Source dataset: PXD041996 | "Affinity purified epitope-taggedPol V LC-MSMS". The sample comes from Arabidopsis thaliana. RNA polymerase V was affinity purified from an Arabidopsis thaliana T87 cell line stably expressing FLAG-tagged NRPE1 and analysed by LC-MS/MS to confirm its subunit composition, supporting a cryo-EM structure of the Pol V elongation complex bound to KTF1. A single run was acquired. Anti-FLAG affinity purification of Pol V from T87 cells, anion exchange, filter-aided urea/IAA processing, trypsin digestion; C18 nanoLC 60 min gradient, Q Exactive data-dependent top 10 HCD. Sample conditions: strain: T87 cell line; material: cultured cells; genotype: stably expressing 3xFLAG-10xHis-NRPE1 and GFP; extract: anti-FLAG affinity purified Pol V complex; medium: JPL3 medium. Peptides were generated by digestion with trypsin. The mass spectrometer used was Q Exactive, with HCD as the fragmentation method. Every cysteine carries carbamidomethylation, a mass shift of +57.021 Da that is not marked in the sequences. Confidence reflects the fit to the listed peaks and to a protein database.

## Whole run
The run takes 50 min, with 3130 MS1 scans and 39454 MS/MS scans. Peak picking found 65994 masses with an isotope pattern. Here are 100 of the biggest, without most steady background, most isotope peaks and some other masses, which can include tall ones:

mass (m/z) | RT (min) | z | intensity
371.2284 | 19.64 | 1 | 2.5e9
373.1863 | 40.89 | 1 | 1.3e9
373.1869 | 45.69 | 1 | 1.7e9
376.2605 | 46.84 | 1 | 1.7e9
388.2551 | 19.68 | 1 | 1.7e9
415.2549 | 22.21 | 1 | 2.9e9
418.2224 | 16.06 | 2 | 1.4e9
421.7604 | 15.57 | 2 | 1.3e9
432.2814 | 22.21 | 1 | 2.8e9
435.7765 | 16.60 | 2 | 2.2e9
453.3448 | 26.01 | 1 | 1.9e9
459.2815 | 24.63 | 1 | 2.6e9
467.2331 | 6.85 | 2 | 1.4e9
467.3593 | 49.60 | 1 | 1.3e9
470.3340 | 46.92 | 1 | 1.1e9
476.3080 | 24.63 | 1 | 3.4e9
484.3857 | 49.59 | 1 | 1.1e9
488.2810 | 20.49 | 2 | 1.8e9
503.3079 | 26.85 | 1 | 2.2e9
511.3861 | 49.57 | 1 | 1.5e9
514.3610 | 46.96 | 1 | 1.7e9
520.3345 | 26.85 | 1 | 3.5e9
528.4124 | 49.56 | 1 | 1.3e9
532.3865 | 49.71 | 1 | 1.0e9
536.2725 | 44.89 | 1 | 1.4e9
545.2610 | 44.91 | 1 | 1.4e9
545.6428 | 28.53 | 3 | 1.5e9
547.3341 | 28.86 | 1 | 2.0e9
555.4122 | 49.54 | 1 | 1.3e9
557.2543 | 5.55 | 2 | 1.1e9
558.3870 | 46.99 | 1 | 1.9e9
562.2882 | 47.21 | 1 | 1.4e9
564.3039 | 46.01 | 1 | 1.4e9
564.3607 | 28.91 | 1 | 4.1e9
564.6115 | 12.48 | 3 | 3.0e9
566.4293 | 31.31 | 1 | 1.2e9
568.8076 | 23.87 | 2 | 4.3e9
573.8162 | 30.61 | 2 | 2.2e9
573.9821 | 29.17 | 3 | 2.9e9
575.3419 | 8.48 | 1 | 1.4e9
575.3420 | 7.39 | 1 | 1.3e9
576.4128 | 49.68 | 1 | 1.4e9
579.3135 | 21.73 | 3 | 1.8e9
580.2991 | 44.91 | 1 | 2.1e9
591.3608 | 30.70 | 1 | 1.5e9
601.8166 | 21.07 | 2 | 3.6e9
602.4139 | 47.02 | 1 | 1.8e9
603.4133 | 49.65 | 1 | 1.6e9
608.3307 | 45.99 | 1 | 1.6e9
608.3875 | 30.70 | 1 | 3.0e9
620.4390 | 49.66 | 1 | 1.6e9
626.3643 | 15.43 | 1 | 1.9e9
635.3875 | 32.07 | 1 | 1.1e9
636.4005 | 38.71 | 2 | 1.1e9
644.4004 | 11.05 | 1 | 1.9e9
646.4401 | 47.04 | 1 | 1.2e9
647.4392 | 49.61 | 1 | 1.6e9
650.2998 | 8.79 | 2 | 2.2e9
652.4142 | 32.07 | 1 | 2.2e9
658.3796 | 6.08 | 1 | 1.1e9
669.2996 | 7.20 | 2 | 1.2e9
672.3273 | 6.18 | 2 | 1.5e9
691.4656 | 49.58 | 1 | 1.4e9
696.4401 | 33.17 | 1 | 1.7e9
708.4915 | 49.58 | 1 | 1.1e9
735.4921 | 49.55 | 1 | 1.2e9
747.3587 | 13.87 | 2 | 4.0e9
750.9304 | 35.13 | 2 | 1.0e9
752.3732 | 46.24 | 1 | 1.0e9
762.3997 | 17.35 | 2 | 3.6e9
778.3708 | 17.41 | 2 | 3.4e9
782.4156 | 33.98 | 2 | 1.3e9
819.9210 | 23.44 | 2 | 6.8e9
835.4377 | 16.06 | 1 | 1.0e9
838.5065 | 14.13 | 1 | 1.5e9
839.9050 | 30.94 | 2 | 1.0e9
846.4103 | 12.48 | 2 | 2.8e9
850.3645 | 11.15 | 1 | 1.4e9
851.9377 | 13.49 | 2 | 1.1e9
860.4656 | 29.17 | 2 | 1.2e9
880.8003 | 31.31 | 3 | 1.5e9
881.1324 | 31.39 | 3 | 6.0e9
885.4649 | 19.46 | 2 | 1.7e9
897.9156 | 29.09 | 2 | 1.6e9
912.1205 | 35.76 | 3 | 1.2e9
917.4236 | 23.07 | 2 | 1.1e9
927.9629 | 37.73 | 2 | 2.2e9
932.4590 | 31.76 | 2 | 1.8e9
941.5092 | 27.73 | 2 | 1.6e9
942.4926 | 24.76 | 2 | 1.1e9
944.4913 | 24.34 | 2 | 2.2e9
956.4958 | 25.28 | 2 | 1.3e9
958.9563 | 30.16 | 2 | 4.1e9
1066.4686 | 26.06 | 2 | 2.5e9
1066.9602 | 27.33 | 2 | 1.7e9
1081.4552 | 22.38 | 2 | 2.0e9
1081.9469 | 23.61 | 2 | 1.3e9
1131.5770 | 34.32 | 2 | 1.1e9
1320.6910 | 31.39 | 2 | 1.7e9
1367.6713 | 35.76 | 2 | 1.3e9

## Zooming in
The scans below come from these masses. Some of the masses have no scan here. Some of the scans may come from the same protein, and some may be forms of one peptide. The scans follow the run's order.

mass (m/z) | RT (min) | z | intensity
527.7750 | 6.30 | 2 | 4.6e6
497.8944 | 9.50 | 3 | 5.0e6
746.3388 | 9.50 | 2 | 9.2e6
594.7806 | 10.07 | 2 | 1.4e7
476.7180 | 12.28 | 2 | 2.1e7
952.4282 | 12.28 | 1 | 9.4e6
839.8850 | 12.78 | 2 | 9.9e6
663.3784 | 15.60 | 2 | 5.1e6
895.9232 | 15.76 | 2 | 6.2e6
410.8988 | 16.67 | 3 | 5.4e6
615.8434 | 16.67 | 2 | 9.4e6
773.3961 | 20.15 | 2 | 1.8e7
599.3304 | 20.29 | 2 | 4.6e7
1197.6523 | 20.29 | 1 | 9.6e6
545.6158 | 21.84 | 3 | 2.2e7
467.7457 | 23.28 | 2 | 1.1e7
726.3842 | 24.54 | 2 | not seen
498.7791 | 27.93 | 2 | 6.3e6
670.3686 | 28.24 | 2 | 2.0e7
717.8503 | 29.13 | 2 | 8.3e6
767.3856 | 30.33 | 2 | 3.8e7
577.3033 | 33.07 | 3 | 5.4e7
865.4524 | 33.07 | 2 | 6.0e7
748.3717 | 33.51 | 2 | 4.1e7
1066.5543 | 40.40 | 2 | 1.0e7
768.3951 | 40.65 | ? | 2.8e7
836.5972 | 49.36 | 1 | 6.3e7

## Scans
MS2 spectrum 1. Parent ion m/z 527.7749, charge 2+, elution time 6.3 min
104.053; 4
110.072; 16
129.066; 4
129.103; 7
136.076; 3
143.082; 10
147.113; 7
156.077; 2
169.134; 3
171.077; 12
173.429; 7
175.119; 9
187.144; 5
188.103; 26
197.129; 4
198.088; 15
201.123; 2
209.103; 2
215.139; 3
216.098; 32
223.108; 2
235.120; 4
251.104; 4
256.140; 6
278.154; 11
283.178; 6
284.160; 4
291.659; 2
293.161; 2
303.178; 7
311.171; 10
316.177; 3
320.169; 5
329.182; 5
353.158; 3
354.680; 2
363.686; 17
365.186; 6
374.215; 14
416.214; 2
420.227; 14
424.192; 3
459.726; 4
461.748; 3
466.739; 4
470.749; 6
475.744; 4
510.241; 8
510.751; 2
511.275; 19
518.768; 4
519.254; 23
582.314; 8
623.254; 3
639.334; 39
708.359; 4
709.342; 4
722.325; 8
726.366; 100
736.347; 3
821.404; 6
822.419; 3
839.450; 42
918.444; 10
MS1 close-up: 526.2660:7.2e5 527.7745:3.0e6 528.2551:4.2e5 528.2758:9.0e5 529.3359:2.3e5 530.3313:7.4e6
Peptide: NTLSGAHAGAR, near certain, 99%
Source protein: 2-isopropylmalate synthase 1, chloroplastic (IPMS1, Q9LPR4)
Interpreted peaks: 110.072 imm. H | 129.066 int. GA | 175.119 y1 | 187.144 int. TL-CO | 188.103 a2 | 197.129 int. TL-H2O | 198.088 b2-H2O | 201.123 int. LS | 209.103 int. AH | 215.139 int. TL | 216.098 b2 | 256.140 y5²⁺ | 291.659 y6²⁺ | 303.178 y3 | 311.171 b3-H2O | 320.169 y7²⁺ | 329.182 b3 | 353.158 int. SGAH | 354.680 y8-H2O²⁺ | 363.686 y8²⁺ | 374.215 y4 | 416.214 b4 | 420.227 y9²⁺ | 461.748 y10-H2O²⁺ | 470.749 y10²⁺ | 511.275 y5 | 518.768 parent-H2O²⁺ | 582.314 y6 | 639.334 y7 | 708.359 y8-H2O | 709.342 y8-NH3 | 726.366 y8 | 822.419 y9-NH3 | 839.450 y9

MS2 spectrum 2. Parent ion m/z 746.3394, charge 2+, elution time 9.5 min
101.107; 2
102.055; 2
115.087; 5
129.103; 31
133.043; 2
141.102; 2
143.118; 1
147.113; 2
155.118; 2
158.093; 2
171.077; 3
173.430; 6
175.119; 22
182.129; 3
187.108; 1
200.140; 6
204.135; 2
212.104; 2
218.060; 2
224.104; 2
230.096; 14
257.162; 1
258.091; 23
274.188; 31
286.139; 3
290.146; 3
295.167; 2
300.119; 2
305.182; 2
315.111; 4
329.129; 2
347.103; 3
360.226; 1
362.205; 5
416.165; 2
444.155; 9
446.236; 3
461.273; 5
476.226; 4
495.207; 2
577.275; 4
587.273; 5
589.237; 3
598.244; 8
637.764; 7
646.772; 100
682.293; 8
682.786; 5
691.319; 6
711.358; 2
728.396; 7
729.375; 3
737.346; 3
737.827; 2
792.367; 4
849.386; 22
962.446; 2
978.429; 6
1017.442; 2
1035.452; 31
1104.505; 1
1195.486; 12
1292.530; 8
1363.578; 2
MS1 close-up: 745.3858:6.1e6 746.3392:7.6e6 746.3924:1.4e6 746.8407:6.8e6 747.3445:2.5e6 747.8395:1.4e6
Peptide: KAPCGEGTNTWDR, near certain, 99%
Source protein: Small ribosomal subunit protein uS10z/uS10x (RPS20A, P49200) (or a close relative)
Interpreted peaks: 101.107 a1 | 102.055 imm. E | 133.043 imm. C(cam) | 158.093 y1-NH3 | 175.119 y1 | 182.129 b2-H2O | 200.140 b2 | 218.060 int. CG | 230.096 int. PC-CO | 258.091 int. PC | 290.146 y2 | 315.111 int. PCG | 329.129 int. APC | 347.103 int. CGE | 444.155 int. PCGE | 476.226 y3 | 577.275 y4 | 589.237 y10-H2O²⁺ | 598.244 y10²⁺ | 637.764 y11-H2O²⁺ | 646.772 y11²⁺ | 682.293 y12²⁺ | 691.319 y5 | 737.827 parent-NH3²⁺ | 792.367 y6 | 849.386 y7 | 978.429 y8 | 1017.442 y9-H2O | 1035.452 y9 | 1195.486 y10 | 1292.530 y11 | 1363.578 y12

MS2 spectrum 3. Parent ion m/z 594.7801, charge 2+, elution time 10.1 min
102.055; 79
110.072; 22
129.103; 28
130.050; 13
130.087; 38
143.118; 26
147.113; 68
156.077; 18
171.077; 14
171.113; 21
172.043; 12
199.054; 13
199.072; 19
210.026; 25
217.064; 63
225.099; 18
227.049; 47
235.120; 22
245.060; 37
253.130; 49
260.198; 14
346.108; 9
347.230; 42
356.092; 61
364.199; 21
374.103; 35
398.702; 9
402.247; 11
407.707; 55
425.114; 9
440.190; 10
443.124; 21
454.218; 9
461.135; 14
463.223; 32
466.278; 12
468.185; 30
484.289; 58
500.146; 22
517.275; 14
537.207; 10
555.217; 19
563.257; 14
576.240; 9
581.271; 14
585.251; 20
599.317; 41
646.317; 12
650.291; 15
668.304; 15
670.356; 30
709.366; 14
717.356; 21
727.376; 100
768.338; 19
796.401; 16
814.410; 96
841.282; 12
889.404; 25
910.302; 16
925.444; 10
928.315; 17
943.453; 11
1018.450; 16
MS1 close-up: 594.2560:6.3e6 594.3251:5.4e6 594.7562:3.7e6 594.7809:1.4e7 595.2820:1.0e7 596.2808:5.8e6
Peptide: VAEGDAEDINR, very likely, 90%
Source protein: Aldehyde dehydrogenase family 2 member B4, mitochondrial (ALDH2B4, Q9SU63)
Interpreted peaks: 102.055 imm. E | 143.118 a2 | 171.113 b2 | 402.247 y3 | 517.275 y4 | 646.317 y5 | 717.356 y6 | 889.404 y8 | 1018.450 y9

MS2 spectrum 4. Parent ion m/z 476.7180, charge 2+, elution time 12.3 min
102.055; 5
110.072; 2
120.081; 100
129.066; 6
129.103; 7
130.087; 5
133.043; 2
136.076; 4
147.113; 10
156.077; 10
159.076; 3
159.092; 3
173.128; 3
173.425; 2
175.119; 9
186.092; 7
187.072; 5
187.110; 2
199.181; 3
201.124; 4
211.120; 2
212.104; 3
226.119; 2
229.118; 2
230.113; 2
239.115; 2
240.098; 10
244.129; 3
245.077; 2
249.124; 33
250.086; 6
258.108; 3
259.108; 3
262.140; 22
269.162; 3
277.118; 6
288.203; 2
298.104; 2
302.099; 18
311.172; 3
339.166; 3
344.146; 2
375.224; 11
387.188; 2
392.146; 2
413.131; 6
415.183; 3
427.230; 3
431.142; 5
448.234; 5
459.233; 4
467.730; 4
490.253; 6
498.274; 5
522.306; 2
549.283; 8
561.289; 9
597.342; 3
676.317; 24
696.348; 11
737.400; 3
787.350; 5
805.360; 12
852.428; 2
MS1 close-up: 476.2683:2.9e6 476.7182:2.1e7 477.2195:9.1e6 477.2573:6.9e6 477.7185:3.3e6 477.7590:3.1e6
Peptide: FEDADIDK, near certain, 99%
Source protein: Aldehyde dehydrogenase family 2 member B4, mitochondrial (ALDH2B4, Q9SU63)
Interpreted peaks: 102.055 imm. E | 120.081 imm. F | 129.103 y1-H2O | 130.087 y1-NH3 | 147.113 y1 | 159.076 int. DA-CO | 187.072 int. DA | 201.124 int. DI-CO | 229.118 int. DI | 244.129 y2-H2O | 245.077 int. ED | 249.124 a2 | 259.108 b2-H2O | 262.140 y2 | 277.118 b2 | 302.099 int. DAD | 344.146 int. DID | 375.224 y3 | 392.146 b3 | 415.183 int. DADI | 431.142 int. EDAD | 490.253 y4 | 561.289 y5 | 676.317 y6 | 787.350 y7-H2O | 805.360 y7

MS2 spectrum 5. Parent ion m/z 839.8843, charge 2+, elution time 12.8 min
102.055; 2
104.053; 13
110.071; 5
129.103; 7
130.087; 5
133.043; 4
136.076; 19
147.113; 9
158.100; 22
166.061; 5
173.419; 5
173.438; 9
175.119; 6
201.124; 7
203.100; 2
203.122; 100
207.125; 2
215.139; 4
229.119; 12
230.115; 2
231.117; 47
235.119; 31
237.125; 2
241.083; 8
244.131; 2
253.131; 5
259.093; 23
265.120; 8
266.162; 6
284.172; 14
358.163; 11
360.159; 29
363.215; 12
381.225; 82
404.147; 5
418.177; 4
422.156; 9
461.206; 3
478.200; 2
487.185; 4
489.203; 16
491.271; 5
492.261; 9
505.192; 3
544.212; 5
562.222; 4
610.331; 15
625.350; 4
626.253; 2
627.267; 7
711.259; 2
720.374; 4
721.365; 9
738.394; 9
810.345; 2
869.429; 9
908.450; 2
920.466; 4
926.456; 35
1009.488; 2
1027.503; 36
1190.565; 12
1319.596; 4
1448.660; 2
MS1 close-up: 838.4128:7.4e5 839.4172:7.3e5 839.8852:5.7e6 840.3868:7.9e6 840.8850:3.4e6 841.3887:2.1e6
Peptide: MVEEYTGMQTQPHK, near certain, 99%
Source protein: 2-isopropylmalate synthase 1, chloroplastic (IPMS1, Q9LPR4) (or a close relative)
Interpreted peaks: 102.055 imm. E | 104.053 imm. M | 110.071 imm. H | 129.103 y1-H2O | 130.087 y1-NH3 | 136.076 imm. Y | 147.113 y1 | 201.124 int. VE-CO | 203.122 a2 | 207.125 int. PH-CO | 229.119 int. VE | 230.115 int. QT | 231.117 b2 | 235.119 int. PH | 237.125 int. YT-CO | 241.083 int. EE-H2O | 259.093 int. EE | 265.120 int. YT | 266.162 y2-H2O | 284.172 y2 | 358.163 int. VEE | 360.159 b3 | 363.215 y3-H2O | 381.225 y3 | 404.147 int. EEY-H2O | 418.177 int. TGMQ | 422.156 int. EEY | 461.206 a4 | 489.203 b4 | 491.271 y4-H2O | 492.261 y4-NH3 | 610.331 y5 | 720.374 y6-H2O | 721.365 y6-NH3 | 738.394 y6 | 810.345 b7 | 869.429 y7 | 908.450 y8-H2O | 926.456 y8 | 1009.488 y9-H2O | 1027.503 y9 | 1190.565 y10 | 1319.596 y11 | 1448.660 y12

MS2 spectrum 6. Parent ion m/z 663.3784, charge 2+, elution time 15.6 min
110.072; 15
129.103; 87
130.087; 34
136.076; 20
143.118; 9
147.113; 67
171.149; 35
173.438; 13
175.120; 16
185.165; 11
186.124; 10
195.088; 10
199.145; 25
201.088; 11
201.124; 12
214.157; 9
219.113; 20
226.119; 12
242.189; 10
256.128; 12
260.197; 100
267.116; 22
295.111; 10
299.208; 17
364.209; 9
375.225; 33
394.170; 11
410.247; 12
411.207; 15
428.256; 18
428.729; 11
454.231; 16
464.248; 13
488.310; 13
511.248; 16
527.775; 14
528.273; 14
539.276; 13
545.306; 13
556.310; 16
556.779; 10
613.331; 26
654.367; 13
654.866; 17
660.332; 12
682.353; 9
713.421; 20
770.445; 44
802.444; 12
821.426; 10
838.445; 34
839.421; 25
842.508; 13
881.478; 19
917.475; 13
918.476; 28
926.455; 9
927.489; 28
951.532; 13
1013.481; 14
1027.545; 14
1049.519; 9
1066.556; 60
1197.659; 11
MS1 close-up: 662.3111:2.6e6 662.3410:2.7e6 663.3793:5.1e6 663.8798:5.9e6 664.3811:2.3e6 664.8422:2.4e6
Peptide: KGIEQGPQIDLK, near certain, 99%
Source protein: Aldehyde dehydrogenase family 2 member B4, mitochondrial (ALDH2B4, Q9SU63)
Interpreted peaks: 129.103 y1-H2O | 130.087 y1-NH3 | 147.113 y1 | 186.124 b2 | 226.119 int. PQ | 242.189 y2-H2O | 260.197 y2 | 299.208 b3 | 375.225 y3 | 428.256 b4 | 454.231 int. PQID | 488.310 y4 | 556.310 b5 | 613.331 b6 | 654.367 parent-H2O²⁺ | 654.866 parent-NH3²⁺ | 713.421 y6 | 770.445 y7 | 821.426 b8-NH3 | 838.445 b8 | 881.478 y8-NH3 | 951.532 b9 | 1027.545 y9 | 1066.556 b10 | 1197.659 y11

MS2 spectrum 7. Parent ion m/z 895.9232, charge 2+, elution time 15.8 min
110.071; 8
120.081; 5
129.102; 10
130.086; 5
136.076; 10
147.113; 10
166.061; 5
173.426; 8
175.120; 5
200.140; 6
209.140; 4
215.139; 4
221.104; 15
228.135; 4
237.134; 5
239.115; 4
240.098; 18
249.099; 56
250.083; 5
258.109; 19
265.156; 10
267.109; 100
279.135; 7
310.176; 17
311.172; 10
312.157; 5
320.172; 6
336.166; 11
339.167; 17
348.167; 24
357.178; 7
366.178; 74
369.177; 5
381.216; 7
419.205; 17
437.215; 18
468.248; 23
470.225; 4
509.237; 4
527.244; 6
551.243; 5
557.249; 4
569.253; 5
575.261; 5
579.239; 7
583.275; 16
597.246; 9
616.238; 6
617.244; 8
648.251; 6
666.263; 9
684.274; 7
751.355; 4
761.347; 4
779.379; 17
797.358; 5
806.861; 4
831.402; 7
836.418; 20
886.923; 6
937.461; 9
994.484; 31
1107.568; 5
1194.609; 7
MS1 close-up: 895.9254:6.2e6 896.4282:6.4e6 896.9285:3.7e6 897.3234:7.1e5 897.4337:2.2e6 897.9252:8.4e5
Peptide: EHVACSIGTGPVDSAYK, near certain, 99%
Source protein: 2-isopropylmalate synthase 1, chloroplastic (IPMS1, Q9LPR4)
Interpreted peaks: 110.071 imm. H | 129.102 y1-H2O | 130.086 y1-NH3 | 136.076 imm. Y | 147.113 y1 | 209.140 int. HV-CO | 237.134 int. HV | 239.115 a2 | 249.099 b2-H2O | 267.109 b2 | 310.176 y2 | 312.157 int. PVD | 348.167 b3-H2O | 366.178 b3 | 369.177 int. GPVD | 381.216 y3 | 419.205 b4-H2O | 437.215 b4 | 468.248 y4 | 470.225 int. PVDSA | 569.253 a5 | 579.239 b5-H2O | 583.275 y5 | 597.246 b5 | 666.263 b6-H2O | 684.274 b6 | 797.358 b7 | 831.402 y16²⁺ | 836.418 y8 | 886.923 parent-H2O²⁺ | 937.461 y9 | 994.484 y10 | 1107.568 y11 | 1194.609 y12

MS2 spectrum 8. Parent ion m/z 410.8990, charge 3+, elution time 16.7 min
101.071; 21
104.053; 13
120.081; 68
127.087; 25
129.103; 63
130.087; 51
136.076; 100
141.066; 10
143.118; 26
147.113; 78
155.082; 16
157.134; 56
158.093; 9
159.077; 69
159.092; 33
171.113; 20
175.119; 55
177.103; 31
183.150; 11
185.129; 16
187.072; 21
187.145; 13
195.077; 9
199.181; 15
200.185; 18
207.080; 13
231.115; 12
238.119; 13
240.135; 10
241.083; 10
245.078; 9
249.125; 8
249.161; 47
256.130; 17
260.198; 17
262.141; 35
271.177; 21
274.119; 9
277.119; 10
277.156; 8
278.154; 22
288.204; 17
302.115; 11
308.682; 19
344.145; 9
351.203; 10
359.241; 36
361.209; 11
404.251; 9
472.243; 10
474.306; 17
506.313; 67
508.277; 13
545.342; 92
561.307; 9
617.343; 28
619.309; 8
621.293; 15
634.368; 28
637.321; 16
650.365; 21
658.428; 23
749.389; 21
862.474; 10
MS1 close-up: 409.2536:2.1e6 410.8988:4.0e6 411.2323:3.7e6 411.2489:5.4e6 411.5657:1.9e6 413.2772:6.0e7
Peptide: IGPTLKDEVMK, near certain, 99%
Source protein: Small ribosomal subunit protein uS5x (RPS2C, P49688)
Interpreted peaks: 104.053 imm. M | 129.103 y1-H2O | 130.087 y1-NH3 | 143.118 a2 | 147.113 y1 | 171.113 b2 | 278.154 y2 | 351.203 b4-H2O | 621.293 y5 | 749.389 y6 | 862.474 y7

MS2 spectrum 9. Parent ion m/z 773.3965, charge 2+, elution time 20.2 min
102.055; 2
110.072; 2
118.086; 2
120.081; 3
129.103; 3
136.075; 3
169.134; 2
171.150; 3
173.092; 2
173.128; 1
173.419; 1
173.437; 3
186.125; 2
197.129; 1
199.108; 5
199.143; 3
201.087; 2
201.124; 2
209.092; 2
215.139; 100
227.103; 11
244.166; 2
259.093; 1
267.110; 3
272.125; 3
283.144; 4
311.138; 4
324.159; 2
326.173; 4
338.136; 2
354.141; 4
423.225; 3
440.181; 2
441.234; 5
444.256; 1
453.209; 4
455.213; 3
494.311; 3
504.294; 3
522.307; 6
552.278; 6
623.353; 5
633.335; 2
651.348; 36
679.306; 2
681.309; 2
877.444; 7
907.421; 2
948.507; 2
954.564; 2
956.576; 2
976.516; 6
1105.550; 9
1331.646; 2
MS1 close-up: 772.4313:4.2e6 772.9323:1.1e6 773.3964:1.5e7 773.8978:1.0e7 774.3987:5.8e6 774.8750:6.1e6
Peptide: VVVSHEPEVEPEPV, near certain, 99%
Source protein: Nuclear transport factor 2 (NTF2, Q9FME2)
Interpreted peaks: 102.055 imm. E | 110.072 imm. H | 118.086 y1 | 171.150 a2 | 197.129 y2-H2O | 199.108 int. EP-CO | 199.143 b2 | 209.092 int. EP-H2O | 215.139 y2 | 227.103 int. EP | 267.110 int. HE | 324.159 int. PEP | 326.173 y3-H2O | 354.141 int. SHE | 423.225 y4-H2O | 441.234 y4 | 453.209 int. VSHE | 455.213 int. EPEV | 494.311 a5 | 504.294 b5-H2O | 522.307 b5 | 623.353 a6 | 633.335 b6-H2O | 651.348 b6 | 681.309 int. PEVEPE | 877.444 b8 | 976.516 b9 | 1105.550 b10 | 1331.646 b12

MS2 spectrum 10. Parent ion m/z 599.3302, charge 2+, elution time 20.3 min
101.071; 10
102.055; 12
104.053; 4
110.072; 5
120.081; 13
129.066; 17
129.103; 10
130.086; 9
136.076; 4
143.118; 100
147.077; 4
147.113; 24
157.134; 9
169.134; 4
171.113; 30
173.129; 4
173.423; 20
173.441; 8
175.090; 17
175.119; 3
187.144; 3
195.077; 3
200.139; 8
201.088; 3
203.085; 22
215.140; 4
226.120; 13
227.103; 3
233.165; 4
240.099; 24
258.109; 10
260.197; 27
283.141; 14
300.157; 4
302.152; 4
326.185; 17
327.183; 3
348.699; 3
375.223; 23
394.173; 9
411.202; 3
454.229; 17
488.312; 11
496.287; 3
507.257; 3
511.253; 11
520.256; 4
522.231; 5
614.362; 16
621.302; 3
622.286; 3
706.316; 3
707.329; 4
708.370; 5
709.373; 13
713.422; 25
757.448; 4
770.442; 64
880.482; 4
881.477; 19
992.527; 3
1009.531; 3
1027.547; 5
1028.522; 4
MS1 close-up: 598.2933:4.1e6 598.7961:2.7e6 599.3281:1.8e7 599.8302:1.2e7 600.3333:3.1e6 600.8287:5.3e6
Relative to scan 6, the neutral mass is about 128.10 Da lighter. Shared peaks include scan 6's y1, y2, y3, y4, y6, y7 and y9. Moved by the same mass: that scan's b3 to 171.113 (b2 here), b4 to 300.157 (b3 here).
Peptide: GIEQGPQIDLK, near certain, 99%
Source protein: Aldehyde dehydrogenase family 2 member B4, mitochondrial (ALDH2B4, Q9SU63)
Interpreted peaks: 101.071 imm. Q | 102.055 imm. E | 129.103 y1-H2O | 130.086 y1-NH3 | 143.118 a2 | 147.113 y1 | 171.113 b2 | 226.120 int. PQ | 240.099 int. EQ-H2O | 258.109 int. EQ | 260.197 y2 | 283.141 int. QGP | 300.157 b3 | 348.699 y6-NH3²⁺ | 375.223 y3 | 411.202 int. QGPQ | 454.229 int. PQID | 488.312 y4 | 713.422 y6 | 770.442 y7 | 880.482 y8-H2O | 881.477 y8-NH3 | 1009.531 y9-H2O | 1027.547 y9

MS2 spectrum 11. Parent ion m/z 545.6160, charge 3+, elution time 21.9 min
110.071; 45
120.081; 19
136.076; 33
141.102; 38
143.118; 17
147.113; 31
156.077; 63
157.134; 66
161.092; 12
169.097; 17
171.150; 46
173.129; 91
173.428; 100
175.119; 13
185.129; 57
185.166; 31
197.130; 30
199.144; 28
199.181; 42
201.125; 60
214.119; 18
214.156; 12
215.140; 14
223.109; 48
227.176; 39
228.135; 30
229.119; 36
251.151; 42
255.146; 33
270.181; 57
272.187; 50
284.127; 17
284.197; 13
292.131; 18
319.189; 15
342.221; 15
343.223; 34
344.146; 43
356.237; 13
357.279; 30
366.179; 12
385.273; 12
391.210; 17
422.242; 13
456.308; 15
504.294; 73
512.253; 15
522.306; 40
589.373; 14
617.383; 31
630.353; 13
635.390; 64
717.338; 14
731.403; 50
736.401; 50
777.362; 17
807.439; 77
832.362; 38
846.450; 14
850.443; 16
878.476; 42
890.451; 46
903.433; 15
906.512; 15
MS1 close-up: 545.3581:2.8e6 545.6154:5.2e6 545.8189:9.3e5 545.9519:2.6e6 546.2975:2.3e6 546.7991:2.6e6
Peptide: IHGLTIPADGNYQVH, near certain, 99%
Source protein: Aldehyde dehydrogenase family 2 member B4, mitochondrial (ALDH2B4, Q9SU63)
Interpreted peaks: 110.071 imm. H | 136.076 imm. Y | 156.077 y1 | 251.151 b2 | 255.146 y2 | 284.127 int. PAD | 366.179 y3-NH3 | 504.294 b5-H2O | 522.306 b5 | 617.383 b6-H2O | 635.390 b6 | 717.338 y6 | 832.362 y7

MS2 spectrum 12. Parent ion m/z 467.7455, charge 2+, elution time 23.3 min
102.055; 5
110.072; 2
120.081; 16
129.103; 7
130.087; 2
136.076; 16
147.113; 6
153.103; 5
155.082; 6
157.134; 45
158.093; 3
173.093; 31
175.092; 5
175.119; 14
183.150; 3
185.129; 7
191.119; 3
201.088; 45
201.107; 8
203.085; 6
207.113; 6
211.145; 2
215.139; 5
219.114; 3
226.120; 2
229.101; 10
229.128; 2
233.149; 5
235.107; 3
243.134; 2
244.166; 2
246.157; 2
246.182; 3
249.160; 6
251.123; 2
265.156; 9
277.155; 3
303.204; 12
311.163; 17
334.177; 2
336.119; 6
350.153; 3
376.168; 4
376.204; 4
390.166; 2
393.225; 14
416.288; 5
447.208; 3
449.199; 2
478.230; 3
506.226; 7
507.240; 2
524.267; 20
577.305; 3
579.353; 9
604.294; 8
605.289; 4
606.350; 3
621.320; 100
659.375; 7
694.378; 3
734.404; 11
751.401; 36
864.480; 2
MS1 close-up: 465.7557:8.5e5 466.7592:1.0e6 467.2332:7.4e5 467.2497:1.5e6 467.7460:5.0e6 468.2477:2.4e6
Peptide: AEIPMFAR, near certain, 99%
Source protein: Aldehyde dehydrogenase family 2 member B4, mitochondrial (ALDH2B4, Q9SU63)
Interpreted peaks: 102.055 imm. E | 120.081 imm. F | 158.093 y1-NH3 | 173.093 a2 | 175.119 y1 | 183.150 int. IP-CO | 191.119 int. FA-CO | 201.088 b2 | 201.107 int. PM-CO | 211.145 int. IP | 215.139 int. EI-CO | 219.114 int. FA | 229.101 int. PM | 229.128 y2-NH3 | 243.134 int. EI | 246.157 y2 | 311.163 y5²⁺ | 350.153 int. MFA | 376.168 int. PMF | 393.225 y3 | 447.208 int. PMFA | 507.240 y4-NH3 | 524.267 y4 | 604.294 y5-NH3 | 621.320 y5 | 734.404 y6

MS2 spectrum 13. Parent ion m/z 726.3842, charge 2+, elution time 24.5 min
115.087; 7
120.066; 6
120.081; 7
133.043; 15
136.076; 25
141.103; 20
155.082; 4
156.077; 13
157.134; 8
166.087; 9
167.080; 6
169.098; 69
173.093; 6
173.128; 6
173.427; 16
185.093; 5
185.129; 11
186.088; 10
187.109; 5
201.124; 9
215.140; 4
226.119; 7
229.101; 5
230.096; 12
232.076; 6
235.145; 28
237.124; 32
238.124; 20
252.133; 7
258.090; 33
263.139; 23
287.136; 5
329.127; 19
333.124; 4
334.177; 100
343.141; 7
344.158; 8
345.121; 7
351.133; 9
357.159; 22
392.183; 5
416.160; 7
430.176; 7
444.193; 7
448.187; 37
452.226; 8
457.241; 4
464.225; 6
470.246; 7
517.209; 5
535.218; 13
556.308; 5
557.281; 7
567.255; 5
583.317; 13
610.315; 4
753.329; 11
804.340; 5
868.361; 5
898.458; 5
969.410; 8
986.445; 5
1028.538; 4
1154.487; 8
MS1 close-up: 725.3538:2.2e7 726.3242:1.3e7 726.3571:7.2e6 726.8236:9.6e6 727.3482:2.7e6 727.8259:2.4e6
Peptide: ANTPGIENVVISTH, likely, 80%
Source protein: 2-isopropylmalate synthase 1, chloroplastic (IPMS1, Q9LPR4), if the peptide is right
Interpreted peaks: 156.077 y1 | 186.088 b2 | 287.136 b3 | 344.158 y3 | 457.241 y4 | 556.308 y5 | 583.317 y11²⁺ | 898.458 y8

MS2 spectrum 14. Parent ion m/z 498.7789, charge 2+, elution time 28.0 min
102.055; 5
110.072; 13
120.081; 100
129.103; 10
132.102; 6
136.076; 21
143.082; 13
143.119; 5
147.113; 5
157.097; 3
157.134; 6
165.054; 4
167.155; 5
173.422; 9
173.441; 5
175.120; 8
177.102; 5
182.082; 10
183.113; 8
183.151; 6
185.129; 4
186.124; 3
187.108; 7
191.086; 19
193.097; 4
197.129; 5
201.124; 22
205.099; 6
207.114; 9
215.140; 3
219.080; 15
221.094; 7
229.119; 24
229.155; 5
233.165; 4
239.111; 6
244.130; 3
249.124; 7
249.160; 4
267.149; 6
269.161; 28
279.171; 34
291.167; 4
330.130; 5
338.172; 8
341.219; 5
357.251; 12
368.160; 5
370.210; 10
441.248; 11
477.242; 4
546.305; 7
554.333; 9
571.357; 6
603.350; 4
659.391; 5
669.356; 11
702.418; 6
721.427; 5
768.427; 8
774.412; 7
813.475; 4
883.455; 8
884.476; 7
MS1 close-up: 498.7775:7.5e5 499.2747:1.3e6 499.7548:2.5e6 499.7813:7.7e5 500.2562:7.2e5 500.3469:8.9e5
Peptide: IDVDIATHI, very likely, 90%
Source protein: ACT domain-containing protein ACR12 (ACR12, Q9LZ23) (or a close relative)
Interpreted peaks: 110.072 imm. H | 132.102 y1 | 201.124 a2 | 229.119 b2 | 269.161 y2 | 330.130 int. DVD | 370.210 y3 | 441.248 y4 | 554.333 y5 | 669.356 y6 | 768.427 y7 | 883.455 y8

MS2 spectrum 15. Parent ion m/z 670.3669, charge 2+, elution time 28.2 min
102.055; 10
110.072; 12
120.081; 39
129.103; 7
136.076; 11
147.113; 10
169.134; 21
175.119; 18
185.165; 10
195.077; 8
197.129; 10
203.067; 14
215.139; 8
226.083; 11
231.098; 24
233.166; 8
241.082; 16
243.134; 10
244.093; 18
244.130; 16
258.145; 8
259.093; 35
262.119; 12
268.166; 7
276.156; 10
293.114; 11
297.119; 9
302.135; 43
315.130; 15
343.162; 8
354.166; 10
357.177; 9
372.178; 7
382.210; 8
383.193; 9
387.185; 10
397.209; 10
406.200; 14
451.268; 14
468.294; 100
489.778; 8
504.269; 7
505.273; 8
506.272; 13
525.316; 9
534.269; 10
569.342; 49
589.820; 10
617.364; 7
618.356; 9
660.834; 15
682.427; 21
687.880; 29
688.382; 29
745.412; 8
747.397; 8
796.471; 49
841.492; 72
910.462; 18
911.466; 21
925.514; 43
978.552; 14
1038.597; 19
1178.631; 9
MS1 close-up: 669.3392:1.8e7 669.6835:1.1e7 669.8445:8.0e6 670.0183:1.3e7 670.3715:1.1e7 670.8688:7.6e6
Peptide: SDVLENLTPPVR, near certain, 99%
Source protein: Nucleosome assembly protein 1;2 (NAP1;2, Q9ZUP3)
Interpreted peaks: 102.055 imm. E | 175.119 y1 | 203.067 b2 | 302.135 b3 | 357.177 int. LEN | 397.209 b4-H2O | 451.268 y4-NH3 | 468.294 y4 | 569.342 y5 | 682.427 y6 | 796.471 y7 | 925.514 y8 | 1038.597 y9

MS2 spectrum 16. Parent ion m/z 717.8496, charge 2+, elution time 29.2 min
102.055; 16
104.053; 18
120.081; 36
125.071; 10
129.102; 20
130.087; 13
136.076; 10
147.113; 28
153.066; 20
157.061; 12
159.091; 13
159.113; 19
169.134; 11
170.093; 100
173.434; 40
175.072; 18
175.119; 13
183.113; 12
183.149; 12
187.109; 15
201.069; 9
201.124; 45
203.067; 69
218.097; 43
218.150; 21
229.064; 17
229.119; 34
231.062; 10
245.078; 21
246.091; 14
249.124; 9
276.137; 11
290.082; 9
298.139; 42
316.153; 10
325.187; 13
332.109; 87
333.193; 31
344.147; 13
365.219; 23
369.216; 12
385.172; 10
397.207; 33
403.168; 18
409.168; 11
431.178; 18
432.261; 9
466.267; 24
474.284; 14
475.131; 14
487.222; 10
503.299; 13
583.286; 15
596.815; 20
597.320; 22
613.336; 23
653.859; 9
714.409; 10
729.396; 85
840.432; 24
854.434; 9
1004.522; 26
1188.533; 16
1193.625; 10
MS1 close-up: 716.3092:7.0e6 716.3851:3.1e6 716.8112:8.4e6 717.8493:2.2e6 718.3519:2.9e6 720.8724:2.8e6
Peptide: SDEVFQPEAVWK, near certain, 99%
Source protein: 2-isopropylmalate synthase 1, chloroplastic (IPMS1, Q9LPR4) (or a close relative)
Interpreted peaks: 102.055 imm. E | 120.081 imm. F | 129.102 y1-H2O | 130.087 y1-NH3 | 147.113 y1 | 159.091 imm. W | 175.072 a2 | 203.067 b2 | 298.139 int. PEA | 332.109 b3 | 333.193 y2 | 344.147 int. DEV | 397.207 int. PEAV | 431.178 b4 | 432.261 y3 | 503.299 y4 | 583.286 int. PEAVW | 729.396 y6 | 840.432 y7-NH3 | 1004.522 y8

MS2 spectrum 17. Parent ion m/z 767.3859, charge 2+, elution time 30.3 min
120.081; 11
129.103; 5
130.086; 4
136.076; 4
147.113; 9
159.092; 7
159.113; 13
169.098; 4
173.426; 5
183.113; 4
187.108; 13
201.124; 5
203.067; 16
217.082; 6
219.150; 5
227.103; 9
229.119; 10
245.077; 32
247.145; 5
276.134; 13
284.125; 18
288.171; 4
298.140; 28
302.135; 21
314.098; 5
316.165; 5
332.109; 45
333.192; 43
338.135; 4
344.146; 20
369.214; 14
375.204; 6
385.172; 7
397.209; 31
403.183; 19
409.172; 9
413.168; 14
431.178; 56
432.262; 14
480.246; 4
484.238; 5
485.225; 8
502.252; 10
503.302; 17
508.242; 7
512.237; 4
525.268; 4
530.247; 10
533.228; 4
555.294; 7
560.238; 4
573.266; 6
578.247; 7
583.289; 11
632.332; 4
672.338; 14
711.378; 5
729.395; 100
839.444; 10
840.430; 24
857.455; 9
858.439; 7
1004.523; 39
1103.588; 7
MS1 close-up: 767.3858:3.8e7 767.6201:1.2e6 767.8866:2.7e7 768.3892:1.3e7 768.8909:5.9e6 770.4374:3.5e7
Against scan 16, the neutral mass is about 99.07 Da heavier. Recurring here: that scan's y1, y2, y3, y4, y6 and y8. Shifted by that mass: that scan's b2 to 302.135 (b3 here), b3 to 431.178 (b4 here), b4 to 530.247 (b5 here).
Peptide: VSDEVFQPEAVWK, near certain, 99%
Source protein: 2-isopropylmalate synthase 1, chloroplastic (IPMS1, Q9LPR4) (or a close relative)
Interpreted peaks: 120.081 imm. F | 129.103 y1-H2O | 130.086 y1-NH3 | 147.113 y1 | 159.092 imm. W | 159.113 a2 | 169.098 b2-H2O | 187.108 b2 | 201.124 int. EV-CO | 203.067 int. SD | 217.082 int. DE-CO | 219.150 int. VF-CO | 227.103 int. PE | 229.119 int. EV | 245.077 int. DE | 247.145 int. VF | 276.134 int. FQ | 284.125 b3-H2O | 298.140 int. PEA | 302.135 b3 | 314.098 int. SDE-H2O | 316.165 y2-NH3 | 332.109 int. SDE | 333.192 y2 | 344.146 int. DEV | 375.204 int. VFQ | 397.209 int. PEAV | 403.183 a4 | 413.168 b4-H2O | 431.178 b4 | 432.262 y3 | 502.252 a5 | 503.302 y4 | 512.237 b5-H2O | 530.247 b5 | 583.289 int. PEAVW | 711.378 y6-H2O | 729.395 y6 | 839.444 y7-H2O | 840.430 y7-NH3 | 857.455 y7 | 1004.523 y8 | 1103.588 y9

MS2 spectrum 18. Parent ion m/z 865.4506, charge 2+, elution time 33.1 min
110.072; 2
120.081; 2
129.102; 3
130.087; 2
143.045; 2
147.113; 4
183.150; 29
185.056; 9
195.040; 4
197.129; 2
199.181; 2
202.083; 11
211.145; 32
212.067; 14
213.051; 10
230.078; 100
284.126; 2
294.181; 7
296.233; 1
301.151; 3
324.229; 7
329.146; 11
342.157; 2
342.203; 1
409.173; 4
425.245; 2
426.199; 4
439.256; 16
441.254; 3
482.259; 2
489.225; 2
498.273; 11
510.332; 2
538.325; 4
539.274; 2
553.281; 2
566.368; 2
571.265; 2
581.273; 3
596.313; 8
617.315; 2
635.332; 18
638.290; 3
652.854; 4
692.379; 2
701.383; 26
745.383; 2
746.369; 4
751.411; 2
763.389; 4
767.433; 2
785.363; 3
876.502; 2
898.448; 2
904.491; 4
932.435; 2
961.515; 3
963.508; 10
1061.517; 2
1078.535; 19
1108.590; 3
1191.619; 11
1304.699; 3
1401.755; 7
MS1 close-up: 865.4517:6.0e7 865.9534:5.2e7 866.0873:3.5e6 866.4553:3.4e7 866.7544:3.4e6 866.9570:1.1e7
Peptide: DNVPLIDVTQHGFFK, near certain, 99%
Source protein: Large ribosomal subunit protein uL15y (RPL27AB, Q9LR33) (or a close relative)
Interpreted peaks: 110.072 imm. H | 120.081 imm. F | 129.102 y1-H2O | 130.087 y1-NH3 | 147.113 y1 | 183.150 int. PL-CO | 197.129 int. VP | 202.083 a2 | 211.145 int. PL | 212.067 b2-H2O | 213.051 b2-NH3 | 230.078 b2 | 294.181 y2 | 301.151 a3 | 324.229 int. PLI | 329.146 b3 | 342.157 int. HGF | 342.203 int. LID | 409.173 b4-NH3 | 426.199 b4 | 439.256 int. PLID | 441.254 y3 | 482.259 y8²⁺ | 489.225 int. HGFF | 498.273 y4 | 538.325 int. PLIDV | 596.313 y10²⁺ | 635.332 y5 | 652.854 y11²⁺ | 692.379 y12-H2O²⁺ | 701.383 y12²⁺ | 746.369 y6-NH3 | 763.389 y6 | 963.508 y8 | 1061.517 y9-NH3 | 1078.535 y9 | 1191.619 y10 | 1304.699 y11 | 1401.755 y12

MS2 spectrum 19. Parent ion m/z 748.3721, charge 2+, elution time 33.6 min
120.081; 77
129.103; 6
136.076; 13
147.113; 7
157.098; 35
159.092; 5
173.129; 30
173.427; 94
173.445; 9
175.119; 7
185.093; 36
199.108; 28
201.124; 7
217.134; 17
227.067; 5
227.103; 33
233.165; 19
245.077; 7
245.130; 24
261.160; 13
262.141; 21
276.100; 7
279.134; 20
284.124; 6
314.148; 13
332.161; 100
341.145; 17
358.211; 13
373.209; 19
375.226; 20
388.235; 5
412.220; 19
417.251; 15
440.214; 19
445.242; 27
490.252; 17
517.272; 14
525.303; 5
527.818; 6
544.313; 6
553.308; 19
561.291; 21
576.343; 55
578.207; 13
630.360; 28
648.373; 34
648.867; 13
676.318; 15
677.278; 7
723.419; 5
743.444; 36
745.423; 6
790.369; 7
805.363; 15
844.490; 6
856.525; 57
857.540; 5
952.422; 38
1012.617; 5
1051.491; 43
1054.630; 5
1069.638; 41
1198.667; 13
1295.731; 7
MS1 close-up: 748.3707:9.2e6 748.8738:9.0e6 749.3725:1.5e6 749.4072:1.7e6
Against scan 4, this peptide measures about 543.31 Da heavier. Recurring here: scan 4's y1, y2, y3, y4, y5, y6 and y7.
Peptide: SPFIVFEDADIDK, near certain, 99%
Source protein: Aldehyde dehydrogenase family 2 member B4, mitochondrial (ALDH2B4, Q9SU63)
Interpreted peaks: 120.081 imm. F | 129.103 y1-H2O | 147.113 y1 | 157.098 a2 | 185.093 b2 | 262.141 y2 | 314.148 b3-H2O | 332.161 b3 | 358.211 int. PFI | 375.226 y3 | 417.251 a4 | 445.242 b4 | 490.252 y4 | 544.313 b5 | 561.291 y5 | 676.318 y6 | 805.363 y7 | 952.422 y8 | 1051.491 y9

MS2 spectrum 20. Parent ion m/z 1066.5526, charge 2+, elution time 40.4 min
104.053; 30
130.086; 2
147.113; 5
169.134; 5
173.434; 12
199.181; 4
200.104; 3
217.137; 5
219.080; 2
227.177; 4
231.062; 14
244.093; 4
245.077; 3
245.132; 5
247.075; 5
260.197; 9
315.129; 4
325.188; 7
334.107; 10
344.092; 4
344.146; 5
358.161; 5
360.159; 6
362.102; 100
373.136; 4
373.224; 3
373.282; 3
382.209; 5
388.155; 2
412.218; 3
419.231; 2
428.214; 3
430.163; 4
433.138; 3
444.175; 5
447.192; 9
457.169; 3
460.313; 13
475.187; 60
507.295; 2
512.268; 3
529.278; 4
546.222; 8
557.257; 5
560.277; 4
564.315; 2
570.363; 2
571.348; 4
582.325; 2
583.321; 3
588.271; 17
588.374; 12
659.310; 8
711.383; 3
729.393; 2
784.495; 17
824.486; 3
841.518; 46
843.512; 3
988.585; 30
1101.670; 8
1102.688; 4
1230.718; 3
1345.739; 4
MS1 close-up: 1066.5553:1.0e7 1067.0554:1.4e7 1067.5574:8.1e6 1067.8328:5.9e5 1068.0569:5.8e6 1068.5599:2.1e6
Peptide: DDMLIAQDEIFGPVQSILK, near certain, 99%
Source protein: Aldehyde dehydrogenase family 2 member B4, mitochondrial (ALDH2B4, Q9SU63)
Interpreted peaks: 104.053 imm. M | 130.086 y1-NH3 | 147.113 y1 | 199.181 int. LI-CO | 200.104 int. AQ | 217.137 int. ML-CO | 219.080 int. DM-CO | 227.177 int. LI | 231.062 b2 | 244.093 int. QD | 245.077 int. DE | 245.132 int. ML | 247.075 int. DM | 260.197 y2 | 315.129 int. AQD | 325.188 int. PVQ | 334.107 a3 | 344.092 b3-H2O | 358.161 int. DEI | 360.159 int. DML | 362.102 b3 | 373.136 int. QDE | 373.282 y3 | 382.209 int. GPVQ | 412.218 int. PVQS | 428.214 int. IAQD | 444.175 int. AQDE | 447.192 a4 | 460.313 y4 | 475.187 b4 | 560.277 a5 | 570.363 y5-H2O | 571.348 y5-NH3 | 588.271 b5 | 588.374 y5 | 659.310 b6 | 784.495 y7 | 824.486 y8-NH3 | 841.518 y8 | 988.585 y9 | 1101.670 y10 | 1230.718 y11 | 1345.739 y12

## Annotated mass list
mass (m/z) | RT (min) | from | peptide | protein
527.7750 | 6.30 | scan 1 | NTLSGAHAGAR | IPMS1
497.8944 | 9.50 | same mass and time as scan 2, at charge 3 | KAPCGEGTNTWDR | RPS20A (or a close relative)
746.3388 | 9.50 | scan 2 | KAPCGEGTNTWDR | RPS20A (or a close relative)
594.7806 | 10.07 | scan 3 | VAEGDAEDINR | ALDH2B4
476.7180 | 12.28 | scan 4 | FEDADIDK | ALDH2B4
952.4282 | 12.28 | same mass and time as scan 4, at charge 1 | FEDADIDK | ALDH2B4
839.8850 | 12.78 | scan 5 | MVEEYTGMQTQPHK | IPMS1 (or a close relative)
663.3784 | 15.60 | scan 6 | KGIEQGPQIDLK | ALDH2B4
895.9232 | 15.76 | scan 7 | EHVACSIGTGPVDSAYK | IPMS1
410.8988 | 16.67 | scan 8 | IGPTLKDEVMK | RPS2C
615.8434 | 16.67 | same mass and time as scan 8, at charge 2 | IGPTLKDEVMK | RPS2C
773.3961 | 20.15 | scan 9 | VVVSHEPEVEPEPV | NTF2
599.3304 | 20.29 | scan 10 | GIEQGPQIDLK | ALDH2B4
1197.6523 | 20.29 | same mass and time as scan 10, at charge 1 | GIEQGPQIDLK | ALDH2B4
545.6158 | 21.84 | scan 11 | IHGLTIPADGNYQVH | ALDH2B4
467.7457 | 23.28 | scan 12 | AEIPMFAR | ALDH2B4
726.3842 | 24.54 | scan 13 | ANTPGIENVVISTH (uncertain) | IPMS1, if the peptide is right
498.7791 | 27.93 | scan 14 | IDVDIATHI | ACR12 (or a close relative)
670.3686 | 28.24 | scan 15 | SDVLENLTPPVR | NAP1;2
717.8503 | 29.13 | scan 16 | SDEVFQPEAVWK | IPMS1 (or a close relative)
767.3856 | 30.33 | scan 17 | VSDEVFQPEAVWK | IPMS1 (or a close relative)
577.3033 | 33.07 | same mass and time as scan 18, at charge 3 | DNVPLIDVTQHGFFK | RPL27AB (or a close relative)
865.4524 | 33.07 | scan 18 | DNVPLIDVTQHGFFK | RPL27AB (or a close relative)
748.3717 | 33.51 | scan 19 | SPFIVFEDADIDK | ALDH2B4
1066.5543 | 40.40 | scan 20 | DDMLIAQDEIFGPVQSILK | ALDH2B4
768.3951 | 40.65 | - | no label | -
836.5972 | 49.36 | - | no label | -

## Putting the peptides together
- Scans 1, 5, 7, 16 and 17: 5 peptides of 2-isopropylmalate synthase 1, chloroplastic (IPMS1, Q9LPR4). These scans cover residues 306-316, 367-380, 477-489 and 516-532 of its 631 residues. 3 of the peptides could also come from a close relative. Scan 13 may belong here too.
- Scans 3, 4, 6, 10, 11, 12, 19 and 20: 8 peptides of Aldehyde dehydrogenase family 2 member B4, mitochondrial (ALDH2B4, Q9SU63). These scans cover residues 89-99, 157-164, 176-190, 310-322, 374-385 and 428-446 of its 538 residues.